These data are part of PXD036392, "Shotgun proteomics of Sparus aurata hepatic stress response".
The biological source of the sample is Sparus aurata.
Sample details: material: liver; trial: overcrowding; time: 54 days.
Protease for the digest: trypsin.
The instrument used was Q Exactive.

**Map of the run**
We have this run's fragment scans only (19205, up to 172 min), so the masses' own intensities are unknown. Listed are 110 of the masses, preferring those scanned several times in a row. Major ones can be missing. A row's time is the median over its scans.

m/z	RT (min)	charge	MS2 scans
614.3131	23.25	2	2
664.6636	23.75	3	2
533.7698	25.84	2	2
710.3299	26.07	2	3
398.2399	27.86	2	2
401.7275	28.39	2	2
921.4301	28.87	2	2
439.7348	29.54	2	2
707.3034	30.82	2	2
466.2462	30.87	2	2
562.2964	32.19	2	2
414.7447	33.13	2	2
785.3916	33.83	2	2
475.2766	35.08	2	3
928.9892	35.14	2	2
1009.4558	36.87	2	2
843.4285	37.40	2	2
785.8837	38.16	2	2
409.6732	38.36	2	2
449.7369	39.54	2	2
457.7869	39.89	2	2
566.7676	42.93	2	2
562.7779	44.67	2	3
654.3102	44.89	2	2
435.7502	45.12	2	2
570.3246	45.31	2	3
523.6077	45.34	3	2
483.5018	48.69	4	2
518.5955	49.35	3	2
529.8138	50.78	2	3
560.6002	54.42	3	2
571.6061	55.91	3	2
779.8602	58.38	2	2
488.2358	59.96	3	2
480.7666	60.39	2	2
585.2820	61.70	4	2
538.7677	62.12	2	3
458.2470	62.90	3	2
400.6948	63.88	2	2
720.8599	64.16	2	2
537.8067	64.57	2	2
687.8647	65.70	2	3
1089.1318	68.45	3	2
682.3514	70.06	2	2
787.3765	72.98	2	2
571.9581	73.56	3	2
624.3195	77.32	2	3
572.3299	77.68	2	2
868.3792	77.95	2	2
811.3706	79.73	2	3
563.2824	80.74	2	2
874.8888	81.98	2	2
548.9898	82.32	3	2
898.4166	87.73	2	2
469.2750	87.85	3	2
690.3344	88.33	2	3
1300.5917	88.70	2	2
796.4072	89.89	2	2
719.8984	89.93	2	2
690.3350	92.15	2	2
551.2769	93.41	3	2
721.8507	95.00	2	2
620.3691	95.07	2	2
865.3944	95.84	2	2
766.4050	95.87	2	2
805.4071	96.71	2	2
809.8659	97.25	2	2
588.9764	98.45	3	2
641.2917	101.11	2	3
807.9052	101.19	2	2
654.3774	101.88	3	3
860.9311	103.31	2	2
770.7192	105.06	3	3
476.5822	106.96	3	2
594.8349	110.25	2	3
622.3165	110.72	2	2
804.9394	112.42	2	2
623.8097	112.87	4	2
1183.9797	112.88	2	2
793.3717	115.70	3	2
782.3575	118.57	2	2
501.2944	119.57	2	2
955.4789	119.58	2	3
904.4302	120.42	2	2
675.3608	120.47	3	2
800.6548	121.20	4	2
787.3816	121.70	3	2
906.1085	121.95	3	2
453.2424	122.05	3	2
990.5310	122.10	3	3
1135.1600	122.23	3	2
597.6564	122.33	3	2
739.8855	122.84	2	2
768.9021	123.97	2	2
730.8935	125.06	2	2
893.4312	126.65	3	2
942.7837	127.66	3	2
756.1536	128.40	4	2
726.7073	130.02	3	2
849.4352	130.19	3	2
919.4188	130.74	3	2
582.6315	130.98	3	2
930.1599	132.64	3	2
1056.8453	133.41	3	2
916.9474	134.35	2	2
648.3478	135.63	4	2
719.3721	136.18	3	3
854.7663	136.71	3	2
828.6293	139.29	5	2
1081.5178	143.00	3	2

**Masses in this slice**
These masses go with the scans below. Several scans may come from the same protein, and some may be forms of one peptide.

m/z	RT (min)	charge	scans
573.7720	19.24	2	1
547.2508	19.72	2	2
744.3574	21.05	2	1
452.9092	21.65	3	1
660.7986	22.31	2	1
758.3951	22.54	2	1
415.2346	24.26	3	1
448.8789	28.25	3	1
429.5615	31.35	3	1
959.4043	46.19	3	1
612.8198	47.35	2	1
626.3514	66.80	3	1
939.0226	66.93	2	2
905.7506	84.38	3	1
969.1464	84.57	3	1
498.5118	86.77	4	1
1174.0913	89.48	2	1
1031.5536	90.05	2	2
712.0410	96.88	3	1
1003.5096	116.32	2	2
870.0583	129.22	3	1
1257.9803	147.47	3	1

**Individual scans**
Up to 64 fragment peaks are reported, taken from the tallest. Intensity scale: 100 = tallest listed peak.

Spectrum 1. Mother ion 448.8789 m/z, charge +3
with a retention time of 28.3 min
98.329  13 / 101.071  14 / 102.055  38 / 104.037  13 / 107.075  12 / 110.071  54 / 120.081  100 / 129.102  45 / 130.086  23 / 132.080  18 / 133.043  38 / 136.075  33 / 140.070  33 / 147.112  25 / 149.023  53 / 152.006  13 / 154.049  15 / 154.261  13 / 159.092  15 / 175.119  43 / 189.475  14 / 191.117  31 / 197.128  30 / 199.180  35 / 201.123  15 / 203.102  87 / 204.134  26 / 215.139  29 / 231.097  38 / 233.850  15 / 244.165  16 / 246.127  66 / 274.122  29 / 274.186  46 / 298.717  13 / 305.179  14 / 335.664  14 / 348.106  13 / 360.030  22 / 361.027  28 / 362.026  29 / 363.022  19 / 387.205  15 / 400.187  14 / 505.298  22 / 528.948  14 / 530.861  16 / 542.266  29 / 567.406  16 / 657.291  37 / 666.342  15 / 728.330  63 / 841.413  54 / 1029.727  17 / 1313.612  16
Fragment annotation: 175.119 [y1], 542.266 [y4], 657.291 [y5], 728.330 [y6], 841.413 [y7], 231.097 [b2], 203.102 [a2], 387.205 [internal C(+57.02)LL], 102.055 [imm. E], 110.071 [imm. H], 133.043 [imm. C(cam)]
Peptide: TEC(+57.02)LLADEHTR (near certain)

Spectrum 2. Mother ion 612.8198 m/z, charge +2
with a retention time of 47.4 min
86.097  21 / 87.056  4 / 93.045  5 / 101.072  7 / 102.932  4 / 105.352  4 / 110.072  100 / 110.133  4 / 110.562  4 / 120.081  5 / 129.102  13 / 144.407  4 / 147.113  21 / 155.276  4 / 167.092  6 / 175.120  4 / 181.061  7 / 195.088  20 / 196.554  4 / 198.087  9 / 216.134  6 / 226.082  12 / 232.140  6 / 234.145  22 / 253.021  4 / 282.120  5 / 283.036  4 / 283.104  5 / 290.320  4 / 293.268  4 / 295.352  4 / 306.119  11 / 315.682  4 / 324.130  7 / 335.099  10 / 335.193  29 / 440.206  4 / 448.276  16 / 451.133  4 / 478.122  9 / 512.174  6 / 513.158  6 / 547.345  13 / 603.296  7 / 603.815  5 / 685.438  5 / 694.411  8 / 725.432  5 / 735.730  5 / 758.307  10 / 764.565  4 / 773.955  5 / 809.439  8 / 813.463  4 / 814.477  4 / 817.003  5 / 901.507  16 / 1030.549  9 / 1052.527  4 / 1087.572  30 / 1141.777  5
Fragment annotation: 175.120 [y1], 232.140 [y2], 685.438 [y6], 814.477 [y7], 901.507 [y8], 1030.549 [y9], 1087.572 [y10], 195.088 [b2], 324.130 [b3], 306.119 [b3-18], 167.092 [a2], 603.815 [parent-18^2], 86.097 [imm. L/I], 87.056 [imm. N], 110.072 [imm. H]
Peptide: HGESELNLIGR (likely) or HGESELNLLGR (long shot)
Leucine and isoleucine cannot be told apart here.

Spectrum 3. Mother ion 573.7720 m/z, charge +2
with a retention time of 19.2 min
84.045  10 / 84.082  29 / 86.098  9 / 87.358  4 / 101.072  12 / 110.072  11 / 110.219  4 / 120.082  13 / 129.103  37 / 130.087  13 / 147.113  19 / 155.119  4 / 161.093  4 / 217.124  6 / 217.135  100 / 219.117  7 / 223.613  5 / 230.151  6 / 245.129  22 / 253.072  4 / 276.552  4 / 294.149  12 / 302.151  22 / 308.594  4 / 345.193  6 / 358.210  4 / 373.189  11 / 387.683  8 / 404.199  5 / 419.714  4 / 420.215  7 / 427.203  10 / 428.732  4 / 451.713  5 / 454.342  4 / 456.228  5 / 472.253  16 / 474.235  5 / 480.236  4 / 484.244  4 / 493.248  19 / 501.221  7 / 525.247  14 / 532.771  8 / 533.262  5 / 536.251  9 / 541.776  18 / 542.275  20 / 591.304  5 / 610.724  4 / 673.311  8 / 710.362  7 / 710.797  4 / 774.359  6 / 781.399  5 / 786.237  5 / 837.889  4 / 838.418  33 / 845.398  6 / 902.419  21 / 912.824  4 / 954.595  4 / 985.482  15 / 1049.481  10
Fragment annotation: 147.113 [y1], 294.149 [y2], 536.251 [y4], 673.311 [y5], 774.359 [y6], 387.683 [y6^2], 845.398 [y7], 902.419 [y8], 451.713 [y8^2], 1049.481 [y9], 525.247 [y9^2], 245.129 [b2], 302.151 [b3], 373.189 [b4], 474.235 [b5], 427.203 [b8^2], 129.103 [y1-18], 130.087 [y1-17], 230.151 [y2-64], 358.210 [y3-64], 404.199 [y3-18], 472.253 [y4-64], 710.362 [y6-64], 781.399 [y7-64], 838.418 [y8-64], 419.714 [y8-64^2], 985.482 [y9-64], 493.248 [y9-64^2], 456.228 [b5-18], 217.135 [a2], 345.193 [a4], 541.776 [parent-64^2], 84.045 [imm. Q-17], 84.082 [imm. K-17], 101.072 [imm. Q], 110.072 [imm. H], 120.082 [imm. F], 542.275 [parent-64^2 isotope]
Peptide: PFGATHNQM(+15.99)K (near certain)

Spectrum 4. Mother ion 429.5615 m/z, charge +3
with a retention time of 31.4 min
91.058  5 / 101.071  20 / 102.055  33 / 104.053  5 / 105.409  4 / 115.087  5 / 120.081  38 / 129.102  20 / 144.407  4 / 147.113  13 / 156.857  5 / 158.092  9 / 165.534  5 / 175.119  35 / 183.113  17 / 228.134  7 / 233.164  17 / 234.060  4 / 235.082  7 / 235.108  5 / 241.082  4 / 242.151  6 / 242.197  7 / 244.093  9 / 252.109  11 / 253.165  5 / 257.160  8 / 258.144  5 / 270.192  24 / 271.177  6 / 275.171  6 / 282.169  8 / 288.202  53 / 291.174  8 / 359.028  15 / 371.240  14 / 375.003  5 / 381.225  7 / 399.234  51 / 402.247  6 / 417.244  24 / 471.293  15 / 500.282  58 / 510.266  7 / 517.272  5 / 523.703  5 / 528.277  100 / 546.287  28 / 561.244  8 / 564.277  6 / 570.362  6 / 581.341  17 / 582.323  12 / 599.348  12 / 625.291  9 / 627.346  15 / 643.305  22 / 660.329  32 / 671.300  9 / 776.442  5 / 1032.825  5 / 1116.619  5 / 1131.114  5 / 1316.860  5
Fragment annotation: 175.119 [y1], 288.202 [y2], 417.244 [y3], 546.287 [y4], 660.329 [y5], 270.192 [b2], 399.234 [b3], 528.277 [b4], 627.346 [b5], 158.092 [y1-17], 271.177 [y2-17], 643.305 [y5-17], 253.165 [b2-17], 381.225 [b3-18], 510.266 [b4-18], 242.197 [a2], 371.240 [a3], 500.282 [a4], 599.348 [a5], 244.093 [internal NE], 102.055 [imm. E]
Peptide: RLEEVNEELR (near certain)

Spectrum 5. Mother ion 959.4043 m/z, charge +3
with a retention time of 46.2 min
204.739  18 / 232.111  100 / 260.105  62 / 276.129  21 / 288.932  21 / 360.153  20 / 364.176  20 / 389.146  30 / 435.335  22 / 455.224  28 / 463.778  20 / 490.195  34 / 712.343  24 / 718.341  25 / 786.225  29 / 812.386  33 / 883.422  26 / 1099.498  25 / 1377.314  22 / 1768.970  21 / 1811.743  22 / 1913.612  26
Fragment annotation: 455.224 [y4], 812.386 [y8], 883.422 [y9], 1099.498 [y11], 260.105 [b2], 389.146 [b3], 490.195 [b4], 232.111 [a2]
Peptide: C(+57.02)VETPQSEKDEESEESEATAGQHGEL (very likely)

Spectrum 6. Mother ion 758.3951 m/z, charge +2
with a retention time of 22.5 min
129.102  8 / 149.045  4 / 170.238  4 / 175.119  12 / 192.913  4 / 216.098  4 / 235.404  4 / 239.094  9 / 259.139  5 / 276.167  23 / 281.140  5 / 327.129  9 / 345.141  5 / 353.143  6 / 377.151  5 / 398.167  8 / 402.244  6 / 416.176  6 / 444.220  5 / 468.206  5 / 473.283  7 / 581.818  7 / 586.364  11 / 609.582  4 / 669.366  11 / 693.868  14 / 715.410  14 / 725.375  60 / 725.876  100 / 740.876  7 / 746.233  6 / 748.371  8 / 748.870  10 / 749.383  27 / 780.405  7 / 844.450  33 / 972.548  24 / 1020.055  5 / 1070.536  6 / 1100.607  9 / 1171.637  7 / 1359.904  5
Fragment annotation: 175.119 [y1], 402.244 [y3], 473.283 [y4], 586.364 [y5], 715.410 [y6], 844.450 [y7], 972.548 [y8], 1100.607 [y9], 1171.637 [y10], 693.868 [y12^2], 345.141 [b3], 416.176 [b4], 327.129 [b3-18], 398.167 [b4-18], 749.383 [parent-18^2]
Peptide: ESQAQKEELAQVR (near certain)

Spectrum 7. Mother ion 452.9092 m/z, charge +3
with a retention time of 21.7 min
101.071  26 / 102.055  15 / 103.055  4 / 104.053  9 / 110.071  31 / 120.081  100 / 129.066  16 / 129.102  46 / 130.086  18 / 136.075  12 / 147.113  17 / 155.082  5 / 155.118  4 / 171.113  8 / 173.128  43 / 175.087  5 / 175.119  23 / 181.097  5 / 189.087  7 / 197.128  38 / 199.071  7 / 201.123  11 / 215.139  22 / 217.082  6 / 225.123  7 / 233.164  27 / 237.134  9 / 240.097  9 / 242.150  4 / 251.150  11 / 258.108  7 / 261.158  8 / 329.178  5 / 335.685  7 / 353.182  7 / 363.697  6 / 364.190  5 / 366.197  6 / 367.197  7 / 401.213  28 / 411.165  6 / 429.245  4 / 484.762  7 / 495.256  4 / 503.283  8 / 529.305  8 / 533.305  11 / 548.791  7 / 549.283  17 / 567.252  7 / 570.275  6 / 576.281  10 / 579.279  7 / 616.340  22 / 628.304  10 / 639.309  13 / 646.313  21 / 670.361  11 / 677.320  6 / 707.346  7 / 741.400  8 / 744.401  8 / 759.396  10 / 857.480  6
Fragment annotation: 175.119 [y1], 401.213 [y3], 529.305 [y4], 616.340 [y5], 744.401 [y6], 857.480 [y7], 429.245 [y7^2], 363.697 [y6-18^2], 364.190 [y6-17^2], 484.762 [y8-18^2], 548.791 [y9-18^2], 549.283 [y9-17^2], 225.123 [b2-18], 353.182 [b3-18], 102.055 [a1], 215.139 [a2], 329.178 [internal LQS], 101.071 [imm. Q]
Peptide: EIQELQSKPER (near certain)
Probable second peptide in the scan: VHSEGGFGSQGYK (3+), giving 147.113 [y1], 237.134 [b2], 367.197 [y3], 495.256 [y4], 567.252 [b6], 639.309 [y6]

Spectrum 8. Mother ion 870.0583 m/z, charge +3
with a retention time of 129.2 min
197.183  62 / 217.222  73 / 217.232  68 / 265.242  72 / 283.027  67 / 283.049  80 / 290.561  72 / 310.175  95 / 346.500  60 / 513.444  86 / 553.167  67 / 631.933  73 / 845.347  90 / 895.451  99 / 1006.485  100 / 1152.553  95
Fragment annotation: 310.175 [y2], 895.451 [y7], 1152.553 [y9], 845.347 [b10], 1006.485 [y8-17]
Peptide: QAAGDGGSSNVFSMFEQSQIQEYK (toss-up)

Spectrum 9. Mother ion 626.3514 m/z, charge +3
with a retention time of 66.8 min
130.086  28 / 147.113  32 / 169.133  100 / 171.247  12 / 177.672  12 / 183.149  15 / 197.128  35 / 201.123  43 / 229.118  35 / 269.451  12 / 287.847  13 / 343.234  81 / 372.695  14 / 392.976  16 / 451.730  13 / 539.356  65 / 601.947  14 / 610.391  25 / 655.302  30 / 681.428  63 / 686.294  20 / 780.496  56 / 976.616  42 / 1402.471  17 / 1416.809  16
Fragment annotation: 147.113 [y1], 343.234 [y3], 539.356 [y5], 610.391 [y6], 681.428 [y7], 780.496 [y8], 976.616 [y10], 229.118 [b2], 130.086 [y1-17], 201.123 [a2], 169.133 [internal PV-28], 197.128 [internal PV]
Peptide: VEPASTQSTPVVAAPVPVK (very likely)

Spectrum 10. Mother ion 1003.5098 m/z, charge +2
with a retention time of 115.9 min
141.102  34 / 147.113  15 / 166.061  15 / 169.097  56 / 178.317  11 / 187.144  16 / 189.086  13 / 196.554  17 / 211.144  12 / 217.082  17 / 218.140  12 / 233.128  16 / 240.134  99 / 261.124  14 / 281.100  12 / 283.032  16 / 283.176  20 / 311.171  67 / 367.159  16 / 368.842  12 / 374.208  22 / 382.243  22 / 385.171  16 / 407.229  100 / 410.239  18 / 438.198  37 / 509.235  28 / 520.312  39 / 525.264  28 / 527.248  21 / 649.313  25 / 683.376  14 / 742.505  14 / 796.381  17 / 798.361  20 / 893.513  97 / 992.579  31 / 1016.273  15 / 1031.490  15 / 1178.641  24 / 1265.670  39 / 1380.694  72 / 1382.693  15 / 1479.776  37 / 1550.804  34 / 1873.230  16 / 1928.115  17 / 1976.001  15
Fragment annotation: 147.113 [y1], 407.229 [y3], 520.312 [y4], 683.376 [y5], 893.513 [y7], 992.579 [y8], 1178.641 [y10], 1265.670 [y11], 1380.694 [y12], 1479.776 [y13], 1550.804 [y14], 217.082 [b2], 385.171 [b4], 527.248 [b6], 367.159 [b4-18], 438.198 [b5-18], 509.235 [b6-18], 189.086 [a2], 141.102 [internal PA-28], 169.097 [internal PA], 211.144 [internal PL], 233.128 [internal PY-28], 240.134 [internal PAA], 261.124 [internal PY], 311.171 [internal PAAA], 374.208 [internal PLY], 410.239 [internal PAAAV], 525.264 [internal PAAAVD]
Peptide: SEPAAAVDSADVPLYLPYK (near certain)

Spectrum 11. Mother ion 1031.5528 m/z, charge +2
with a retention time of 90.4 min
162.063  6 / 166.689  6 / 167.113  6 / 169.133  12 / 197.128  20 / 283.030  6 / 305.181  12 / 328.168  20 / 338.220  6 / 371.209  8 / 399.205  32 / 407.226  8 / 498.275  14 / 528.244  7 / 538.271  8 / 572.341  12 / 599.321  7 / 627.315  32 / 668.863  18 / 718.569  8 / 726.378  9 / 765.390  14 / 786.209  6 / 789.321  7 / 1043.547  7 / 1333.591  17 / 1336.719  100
Fragment annotation: 305.181 [y3], 572.341 [y6], 1043.547 [y11], 1336.719 [y14], 668.863 [y14^2], 627.315 [b6], 726.378 [b7], 407.226 [b4-18], 538.271 [b5-18], 599.321 [a6], 169.133 [internal VP-28], 197.128 [internal VP], 328.168 [internal PVM], 399.205 [internal PVMA], 498.275 [internal PVMAV]
Peptide: EVPVMAVPPVGSQQAPAVTGK (very likely)

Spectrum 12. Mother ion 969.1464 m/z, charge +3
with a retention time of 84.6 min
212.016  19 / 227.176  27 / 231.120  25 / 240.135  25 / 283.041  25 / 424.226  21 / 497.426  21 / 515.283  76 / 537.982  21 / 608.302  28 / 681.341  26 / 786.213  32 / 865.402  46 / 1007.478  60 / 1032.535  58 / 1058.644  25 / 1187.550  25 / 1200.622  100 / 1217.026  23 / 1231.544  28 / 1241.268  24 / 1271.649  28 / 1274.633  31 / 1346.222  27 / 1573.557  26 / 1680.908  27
Fragment annotation: none made
Peptide: unknown

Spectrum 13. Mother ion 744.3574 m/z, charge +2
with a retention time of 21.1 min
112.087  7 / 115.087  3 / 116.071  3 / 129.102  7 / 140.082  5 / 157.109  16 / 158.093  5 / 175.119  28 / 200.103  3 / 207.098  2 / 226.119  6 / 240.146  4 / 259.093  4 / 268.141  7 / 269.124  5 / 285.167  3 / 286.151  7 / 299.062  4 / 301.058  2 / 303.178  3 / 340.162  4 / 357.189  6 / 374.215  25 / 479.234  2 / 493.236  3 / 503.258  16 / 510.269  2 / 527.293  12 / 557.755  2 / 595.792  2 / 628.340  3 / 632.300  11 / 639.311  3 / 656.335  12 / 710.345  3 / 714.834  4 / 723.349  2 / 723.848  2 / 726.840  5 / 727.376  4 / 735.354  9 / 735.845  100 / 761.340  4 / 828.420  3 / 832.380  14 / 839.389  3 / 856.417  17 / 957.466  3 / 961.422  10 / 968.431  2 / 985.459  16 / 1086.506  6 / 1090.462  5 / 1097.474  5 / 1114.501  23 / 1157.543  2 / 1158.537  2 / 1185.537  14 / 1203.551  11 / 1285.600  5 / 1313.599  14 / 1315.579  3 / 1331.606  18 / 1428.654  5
Fragment annotation: 175.119 [y1], 303.178 [y2], 374.215 [y3], 503.258 [y4], 632.300 [y5], 761.340 [y6], 832.380 [y7], 961.422 [y8], 1090.462 [y9], 1203.551 [y10], 1331.606 [y11], 285.167 [b2], 527.293 [b4], 656.335 [b5], 727.376 [b6], 856.417 [b7], 985.459 [b8], 493.236 [b8^2], 1114.501 [b9], 557.755 [b9^2], 1185.537 [b10], 1313.599 [b11], 157.109 [y1-18], 158.093 [y1-17], 286.151 [y2-17], 357.189 [y3-17], 268.141 [b2-17], 510.269 [b4-17], 639.311 [b5-17], 710.345 [b6-17], 839.389 [b7-17], 968.431 [b8-17], 1097.474 [b9-17], 628.340 [a5], 828.420 [a7], 957.466 [a8], 1086.506 [a9], 1157.543 [a10], 1285.600 [a11], 735.354 [parent-18^2], 735.845 [parent-17^2], 200.103 [internal AQ], 259.093 [internal EE], 112.087 [imm. R-17], 1158.537 [a10 isotope]
Peptide: RQLEEAEEEAQR (near certain)

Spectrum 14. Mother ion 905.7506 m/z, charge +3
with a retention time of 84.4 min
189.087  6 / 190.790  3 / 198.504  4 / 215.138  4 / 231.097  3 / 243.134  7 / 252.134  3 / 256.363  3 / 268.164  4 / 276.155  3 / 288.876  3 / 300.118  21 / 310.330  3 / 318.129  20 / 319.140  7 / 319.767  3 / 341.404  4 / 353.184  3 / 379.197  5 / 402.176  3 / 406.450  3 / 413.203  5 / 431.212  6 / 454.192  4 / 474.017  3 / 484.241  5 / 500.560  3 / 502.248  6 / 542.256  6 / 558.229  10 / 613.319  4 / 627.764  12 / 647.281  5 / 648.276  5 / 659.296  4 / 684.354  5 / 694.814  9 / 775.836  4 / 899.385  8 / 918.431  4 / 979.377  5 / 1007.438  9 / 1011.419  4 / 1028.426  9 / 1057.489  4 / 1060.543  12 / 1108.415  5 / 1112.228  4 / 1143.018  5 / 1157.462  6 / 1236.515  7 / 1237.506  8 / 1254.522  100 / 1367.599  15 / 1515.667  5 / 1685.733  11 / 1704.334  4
Fragment annotation: 276.155 [y2], 542.256 [y4], 899.385 [y7], 1028.426 [y8], 1157.462 [y9], 1254.522 [y10], 627.764 [y10^2], 1367.599 [y11], 1685.733 [y14], 1007.438 [y17^2], 1143.018 [y20^2], 189.087 [b2], 318.129 [b3], 431.212 [b4], 502.248 [b5], 1236.515 [y10-18], 1237.506 [y10-17], 300.118 [b3-18], 413.203 [b4-18], 484.241 [b5-18], 684.354 [b7-18], 215.138 [internal EL-28], 231.097 [internal TE], 243.134 [internal EL], 319.140 [internal GNF]
Peptide: STELATVAEQGNFLPEENQDHEEK (near certain)

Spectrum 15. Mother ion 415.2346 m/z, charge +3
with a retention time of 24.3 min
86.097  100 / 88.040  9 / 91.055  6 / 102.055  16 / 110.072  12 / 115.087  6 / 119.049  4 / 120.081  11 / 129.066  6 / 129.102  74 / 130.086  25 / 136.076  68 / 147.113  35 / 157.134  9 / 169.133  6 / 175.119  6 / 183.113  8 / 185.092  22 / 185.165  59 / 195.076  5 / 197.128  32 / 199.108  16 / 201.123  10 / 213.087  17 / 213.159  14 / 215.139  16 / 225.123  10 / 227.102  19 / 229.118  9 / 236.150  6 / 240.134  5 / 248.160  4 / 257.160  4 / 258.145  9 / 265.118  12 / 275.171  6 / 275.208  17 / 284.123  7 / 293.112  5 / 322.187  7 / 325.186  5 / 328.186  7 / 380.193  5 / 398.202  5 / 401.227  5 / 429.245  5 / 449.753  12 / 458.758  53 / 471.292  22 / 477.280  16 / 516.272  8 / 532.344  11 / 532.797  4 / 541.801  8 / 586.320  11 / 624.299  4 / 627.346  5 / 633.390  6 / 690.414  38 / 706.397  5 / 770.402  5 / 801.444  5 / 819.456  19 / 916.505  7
Fragment annotation: 147.113 [y1], 275.208 [y2], 532.344 [y5], 633.390 [y6], 690.414 [y7], 819.456 [y8], 916.505 [y9], 458.758 [y9^2], 516.272 [y10^2], 213.159 [b2], 328.186 [b3], 129.102 [y1-18], 130.086 [y1-17], 801.444 [y8-18], 401.227 [y8-18^2], 449.753 [y9-18^2], 185.165 [a2], 183.113 [internal SI-18], 185.092 [internal DP-28], 199.108 [internal PE-28], 201.123 [internal SI], 213.087 [internal DP], 227.102 [internal PE], 229.118 [internal LD], 240.134 [internal GSI-18], 258.145 [internal GSI], 284.123 [internal PEG], 86.097 [imm. L/I], 88.040 [imm. D], 102.055 [imm. E]
Peptide: VLDPEGTGSIKK (near certain)

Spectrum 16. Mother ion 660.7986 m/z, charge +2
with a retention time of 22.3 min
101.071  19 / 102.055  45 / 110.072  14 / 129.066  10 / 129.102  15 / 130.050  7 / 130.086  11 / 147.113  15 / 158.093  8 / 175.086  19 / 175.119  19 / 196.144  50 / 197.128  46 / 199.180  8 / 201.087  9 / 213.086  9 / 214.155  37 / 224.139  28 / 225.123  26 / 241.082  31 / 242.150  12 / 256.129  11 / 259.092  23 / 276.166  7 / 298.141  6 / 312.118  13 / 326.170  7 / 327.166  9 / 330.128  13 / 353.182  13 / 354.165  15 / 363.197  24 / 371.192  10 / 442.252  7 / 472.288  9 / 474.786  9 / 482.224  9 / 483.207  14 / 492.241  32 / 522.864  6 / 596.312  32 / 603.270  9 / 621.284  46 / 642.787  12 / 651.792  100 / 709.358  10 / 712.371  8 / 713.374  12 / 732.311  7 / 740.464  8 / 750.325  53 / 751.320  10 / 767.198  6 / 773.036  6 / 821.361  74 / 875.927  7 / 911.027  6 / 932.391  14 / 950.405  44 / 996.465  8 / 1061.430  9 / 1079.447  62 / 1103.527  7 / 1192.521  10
Fragment annotation: 175.119 [y1], 276.166 [y2], 363.197 [y3], 492.241 [y4], 621.284 [y5], 750.325 [y6], 821.361 [y7], 950.405 [y8], 1079.447 [y9], 1192.521 [y10], 242.150 [b2], 371.192 [b3], 158.093 [y1-17], 603.270 [y5-18], 732.311 [y6-18], 932.391 [y8-18], 1061.430 [y9-18], 224.139 [b2-18], 225.123 [b2-17], 353.182 [b3-18], 354.165 [b3-17], 482.224 [b4-18], 483.207 [b4-17], 101.071 [a1], 214.155 [a2], 651.792 [parent-18^2], 201.087 [internal EA], 241.082 [internal EE-18], 259.092 [internal EE], 312.118 [internal EEA-18], 330.128 [internal EEA], 102.055 [imm. E]
Peptide: QLEEAEEESTR (near certain)

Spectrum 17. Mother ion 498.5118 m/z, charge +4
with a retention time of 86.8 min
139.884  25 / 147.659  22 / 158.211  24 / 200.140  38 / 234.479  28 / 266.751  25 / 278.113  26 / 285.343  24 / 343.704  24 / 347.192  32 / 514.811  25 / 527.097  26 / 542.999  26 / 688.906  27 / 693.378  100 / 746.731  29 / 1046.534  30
Fragment annotation: 693.378 [y13^2], 278.113 [b2]
Peptide: YNLTNC(+57.02)LSPPGKVTEAVK (toss-up)

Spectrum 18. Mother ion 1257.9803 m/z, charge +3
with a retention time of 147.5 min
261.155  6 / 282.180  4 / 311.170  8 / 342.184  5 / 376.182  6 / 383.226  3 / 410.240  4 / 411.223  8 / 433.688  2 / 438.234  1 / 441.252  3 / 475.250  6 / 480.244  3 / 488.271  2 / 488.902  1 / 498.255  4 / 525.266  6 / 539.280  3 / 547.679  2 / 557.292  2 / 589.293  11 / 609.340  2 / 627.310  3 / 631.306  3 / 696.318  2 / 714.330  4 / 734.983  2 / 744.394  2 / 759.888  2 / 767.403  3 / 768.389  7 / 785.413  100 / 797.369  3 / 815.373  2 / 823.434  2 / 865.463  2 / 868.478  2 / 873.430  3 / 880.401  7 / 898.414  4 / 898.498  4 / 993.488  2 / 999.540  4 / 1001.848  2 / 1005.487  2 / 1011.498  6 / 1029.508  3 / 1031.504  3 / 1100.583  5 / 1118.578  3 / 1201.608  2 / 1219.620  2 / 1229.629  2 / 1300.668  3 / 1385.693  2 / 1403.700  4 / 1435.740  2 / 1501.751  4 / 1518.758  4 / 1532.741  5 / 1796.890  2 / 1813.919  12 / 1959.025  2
Fragment annotation: 261.155 [y2], 376.182 [y3], 475.250 [y4], 589.293 [y5], 785.413 [y7], 898.498 [y8], 999.540 [y9], 1100.583 [y10], 1229.629 [y11], 1403.700 [y13], 1532.741 [y14], 1813.919 [y17], 488.271 [b5], 1005.487 [b10], 1118.578 [b11], 1219.620 [b12], 1518.758 [b15], 1959.025 [b19], 767.403 [y7-18], 768.389 [y7-17], 1385.693 [y13-18], 1796.890 [y17-17], 557.292 [b6-18], 1201.608 [b12-18], 1300.668 [b13-18], 282.180 [internal APL], 311.170 [internal PVN], 342.184 [internal PLM], 410.240 [internal PVNV], 411.223 [internal EAPL], 441.252 [internal PLMV], 498.255 [internal PALES], 525.266 [internal PVNVD], 609.340 [internal PLMVPA]
Peptide: VTSSLSPEGFLTVEAPLMVPALESSETTIPVNVDNK (near certain)

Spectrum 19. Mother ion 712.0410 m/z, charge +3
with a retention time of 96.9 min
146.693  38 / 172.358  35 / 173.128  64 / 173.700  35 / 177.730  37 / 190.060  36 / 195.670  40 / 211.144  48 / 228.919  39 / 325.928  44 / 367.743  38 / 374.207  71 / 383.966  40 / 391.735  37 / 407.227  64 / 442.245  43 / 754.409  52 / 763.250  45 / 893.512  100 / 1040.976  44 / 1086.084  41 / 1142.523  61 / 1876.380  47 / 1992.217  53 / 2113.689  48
Fragment annotation: 407.227 [y3], 893.512 [y7], 754.409 [b8], 1142.523 [b12], 374.207 [internal PLY]
Peptide: KSEPAAAVDSADVPLYLPYK (toss-up)

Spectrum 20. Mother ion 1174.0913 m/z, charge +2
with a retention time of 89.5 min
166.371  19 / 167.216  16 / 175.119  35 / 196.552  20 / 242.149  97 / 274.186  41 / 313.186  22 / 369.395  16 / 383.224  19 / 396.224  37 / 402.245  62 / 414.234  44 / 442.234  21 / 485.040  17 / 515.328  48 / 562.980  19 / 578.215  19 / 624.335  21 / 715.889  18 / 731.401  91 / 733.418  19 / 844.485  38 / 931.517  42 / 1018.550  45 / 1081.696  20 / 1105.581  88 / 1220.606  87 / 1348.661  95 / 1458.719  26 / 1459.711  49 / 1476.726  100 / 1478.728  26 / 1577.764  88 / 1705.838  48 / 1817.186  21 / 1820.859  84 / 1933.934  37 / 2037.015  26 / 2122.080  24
Fragment annotation: 175.119 [y1], 274.186 [y2], 402.245 [y3], 515.328 [y4], 731.401 [y6], 844.485 [y7], 931.517 [y8], 1018.550 [y9], 1105.581 [y10], 1220.606 [y11], 1348.661 [y12], 1476.726 [y13], 1577.764 [y14], 1705.838 [y15], 1820.859 [y16], 1933.934 [y17], 242.149 [b2], 313.186 [b3], 414.234 [b4], 1458.719 [y13-18], 396.224 [b4-18], 624.335 [b6-18]
Peptide: LQATLDQTQQDSSSLSELQVR (near certain)

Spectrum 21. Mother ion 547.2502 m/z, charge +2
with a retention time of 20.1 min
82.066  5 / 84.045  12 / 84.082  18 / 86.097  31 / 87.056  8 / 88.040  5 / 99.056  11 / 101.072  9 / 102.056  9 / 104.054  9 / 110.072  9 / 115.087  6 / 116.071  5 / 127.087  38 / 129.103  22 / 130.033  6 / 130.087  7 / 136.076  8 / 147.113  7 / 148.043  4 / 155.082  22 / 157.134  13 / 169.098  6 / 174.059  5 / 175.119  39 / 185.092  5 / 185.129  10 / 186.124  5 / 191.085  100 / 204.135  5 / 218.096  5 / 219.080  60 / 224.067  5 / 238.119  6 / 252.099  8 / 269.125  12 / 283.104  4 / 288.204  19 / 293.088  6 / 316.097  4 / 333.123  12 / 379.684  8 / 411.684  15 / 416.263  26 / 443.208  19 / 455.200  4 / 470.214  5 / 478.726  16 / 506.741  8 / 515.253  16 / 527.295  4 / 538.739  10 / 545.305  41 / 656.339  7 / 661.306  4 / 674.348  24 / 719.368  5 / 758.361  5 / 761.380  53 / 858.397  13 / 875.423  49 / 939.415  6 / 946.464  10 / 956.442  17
Fragment annotation: 175.119 [y1], 288.204 [y2], 416.263 [y3], 545.305 [y4], 674.348 [y5], 761.380 [y6], 875.423 [y7], 946.464 [y8], 219.080 [b2], 333.123 [b3], 527.295 [y4-18], 656.339 [y5-18], 858.397 [y7-17], 155.082 [b2-64], 269.125 [b3-64], 316.097 [b3-17], 191.085 [a2], 515.253 [parent-64^2], 538.739 [parent-17^2], 84.045 [imm. E-18], 86.097 [imm. L/I], 87.056 [imm. N], 101.072 [imm. Q], 102.056 [imm. E], 104.054 [imm. M]
Peptide: M(+15.99)ANSEEQLR (near certain)

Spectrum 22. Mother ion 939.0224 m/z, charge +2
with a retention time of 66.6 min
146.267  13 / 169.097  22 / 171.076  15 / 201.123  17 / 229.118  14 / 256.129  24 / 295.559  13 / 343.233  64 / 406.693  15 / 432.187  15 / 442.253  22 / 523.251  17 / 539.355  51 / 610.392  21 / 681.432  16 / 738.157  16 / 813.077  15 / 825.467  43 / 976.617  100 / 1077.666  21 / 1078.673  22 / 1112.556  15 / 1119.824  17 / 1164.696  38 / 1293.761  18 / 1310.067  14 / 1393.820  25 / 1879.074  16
The same neutral mass as scan 9, at another charge and at about the same time. Shared peaks include scan 9's b2, y3, y5, y6, y7 and y10.
Fragment annotation: 343.233 [y3], 539.355 [y5], 610.392 [y6], 681.432 [y7], 976.617 [y10], 1077.666 [y11], 1164.696 [y12], 229.118 [b2], 201.123 [a2], 169.097 [internal PA], 256.129 [internal PAS], 1078.673 [y11 isotope]
Peptide: VEPASTQSTPVVAAPVPVK (near certain)

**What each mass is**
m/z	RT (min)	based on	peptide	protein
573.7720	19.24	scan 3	PFGATHNQM(+15.99)K	CKB
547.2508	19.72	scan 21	M(+15.99)ANSEEQLR	RRBP1
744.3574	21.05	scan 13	RQLEEAEEEAQR	MYH9
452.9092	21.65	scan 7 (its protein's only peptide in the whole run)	EIQELQSKPER	AFDN (rests on one peptide)
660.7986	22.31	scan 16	QLEEAEEESTR	a variant or close relative of MYH9
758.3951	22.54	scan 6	ESQAQKEELAQVR	RRBP1
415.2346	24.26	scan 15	VLDPEGTGSIKK	MYL11
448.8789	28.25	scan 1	TEC(+57.02)LLADEHTR	RRBP1
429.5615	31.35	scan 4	RLEEVNEELR	RRBP1
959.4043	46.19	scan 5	C(+57.02)VETPQSEKDEESEESEATAGQHGEL	CRELD2
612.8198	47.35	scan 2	HGESELNLIGR (I or L uncertain)	6-phosphofructo-2-kinase/fructose-2, 6-bisphosphatase (Q9YGX7)
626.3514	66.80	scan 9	VEPASTQSTPVVAAPVPVK	RRBP1
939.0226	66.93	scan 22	VEPASTQSTPVVAAPVPVK	RRBP1
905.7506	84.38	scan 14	STELATVAEQGNFLPEENQDHEEK	Solute carrier organic anion transporter family member (A0A671Y4N4)
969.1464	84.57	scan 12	unknown	-
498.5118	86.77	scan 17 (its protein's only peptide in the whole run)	YNLTNC(+57.02)LSPPGKVTEAVK (uncertain)	AKR1B1, if the peptide is right (rests on one peptide)
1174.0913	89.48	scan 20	LQATLDQTQQDSSSLSELQVR	RRBP1
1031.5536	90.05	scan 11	EVPVMAVPPVGSQQAPAVTGK	RRBP1
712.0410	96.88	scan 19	KSEPAAAVDSADVPLYLPYK (uncertain)	RRBP1, if the peptide is right
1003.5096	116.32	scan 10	SEPAAAVDSADVPLYLPYK	RRBP1
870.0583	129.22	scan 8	QAAGDGGSSNVFSMFEQSQIQEYK (uncertain)	MYL11, if the peptide is right
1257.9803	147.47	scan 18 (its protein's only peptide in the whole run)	VTSSLSPEGFLTVEAPLMVPALESSETTIPVNVDNK	HSPB1 (rests on one peptide)

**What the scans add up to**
- Scans 1, 4, 6, 9, 10, 11, 20, 21 and 22: 8 peptides of Ribosome binding protein 1a (RRBP1, A0A671YV38). These scans cover residues 166-184, 265-285, 298-316, 507-517, 548-557, 566-586, 864-872 and 935-947 of its 1092 residues. Scan 19 may belong here too.
- Scans 13 and 16: 2 peptides of Myosin-9 (MYH9, A0A671YF98) or of its close relatives.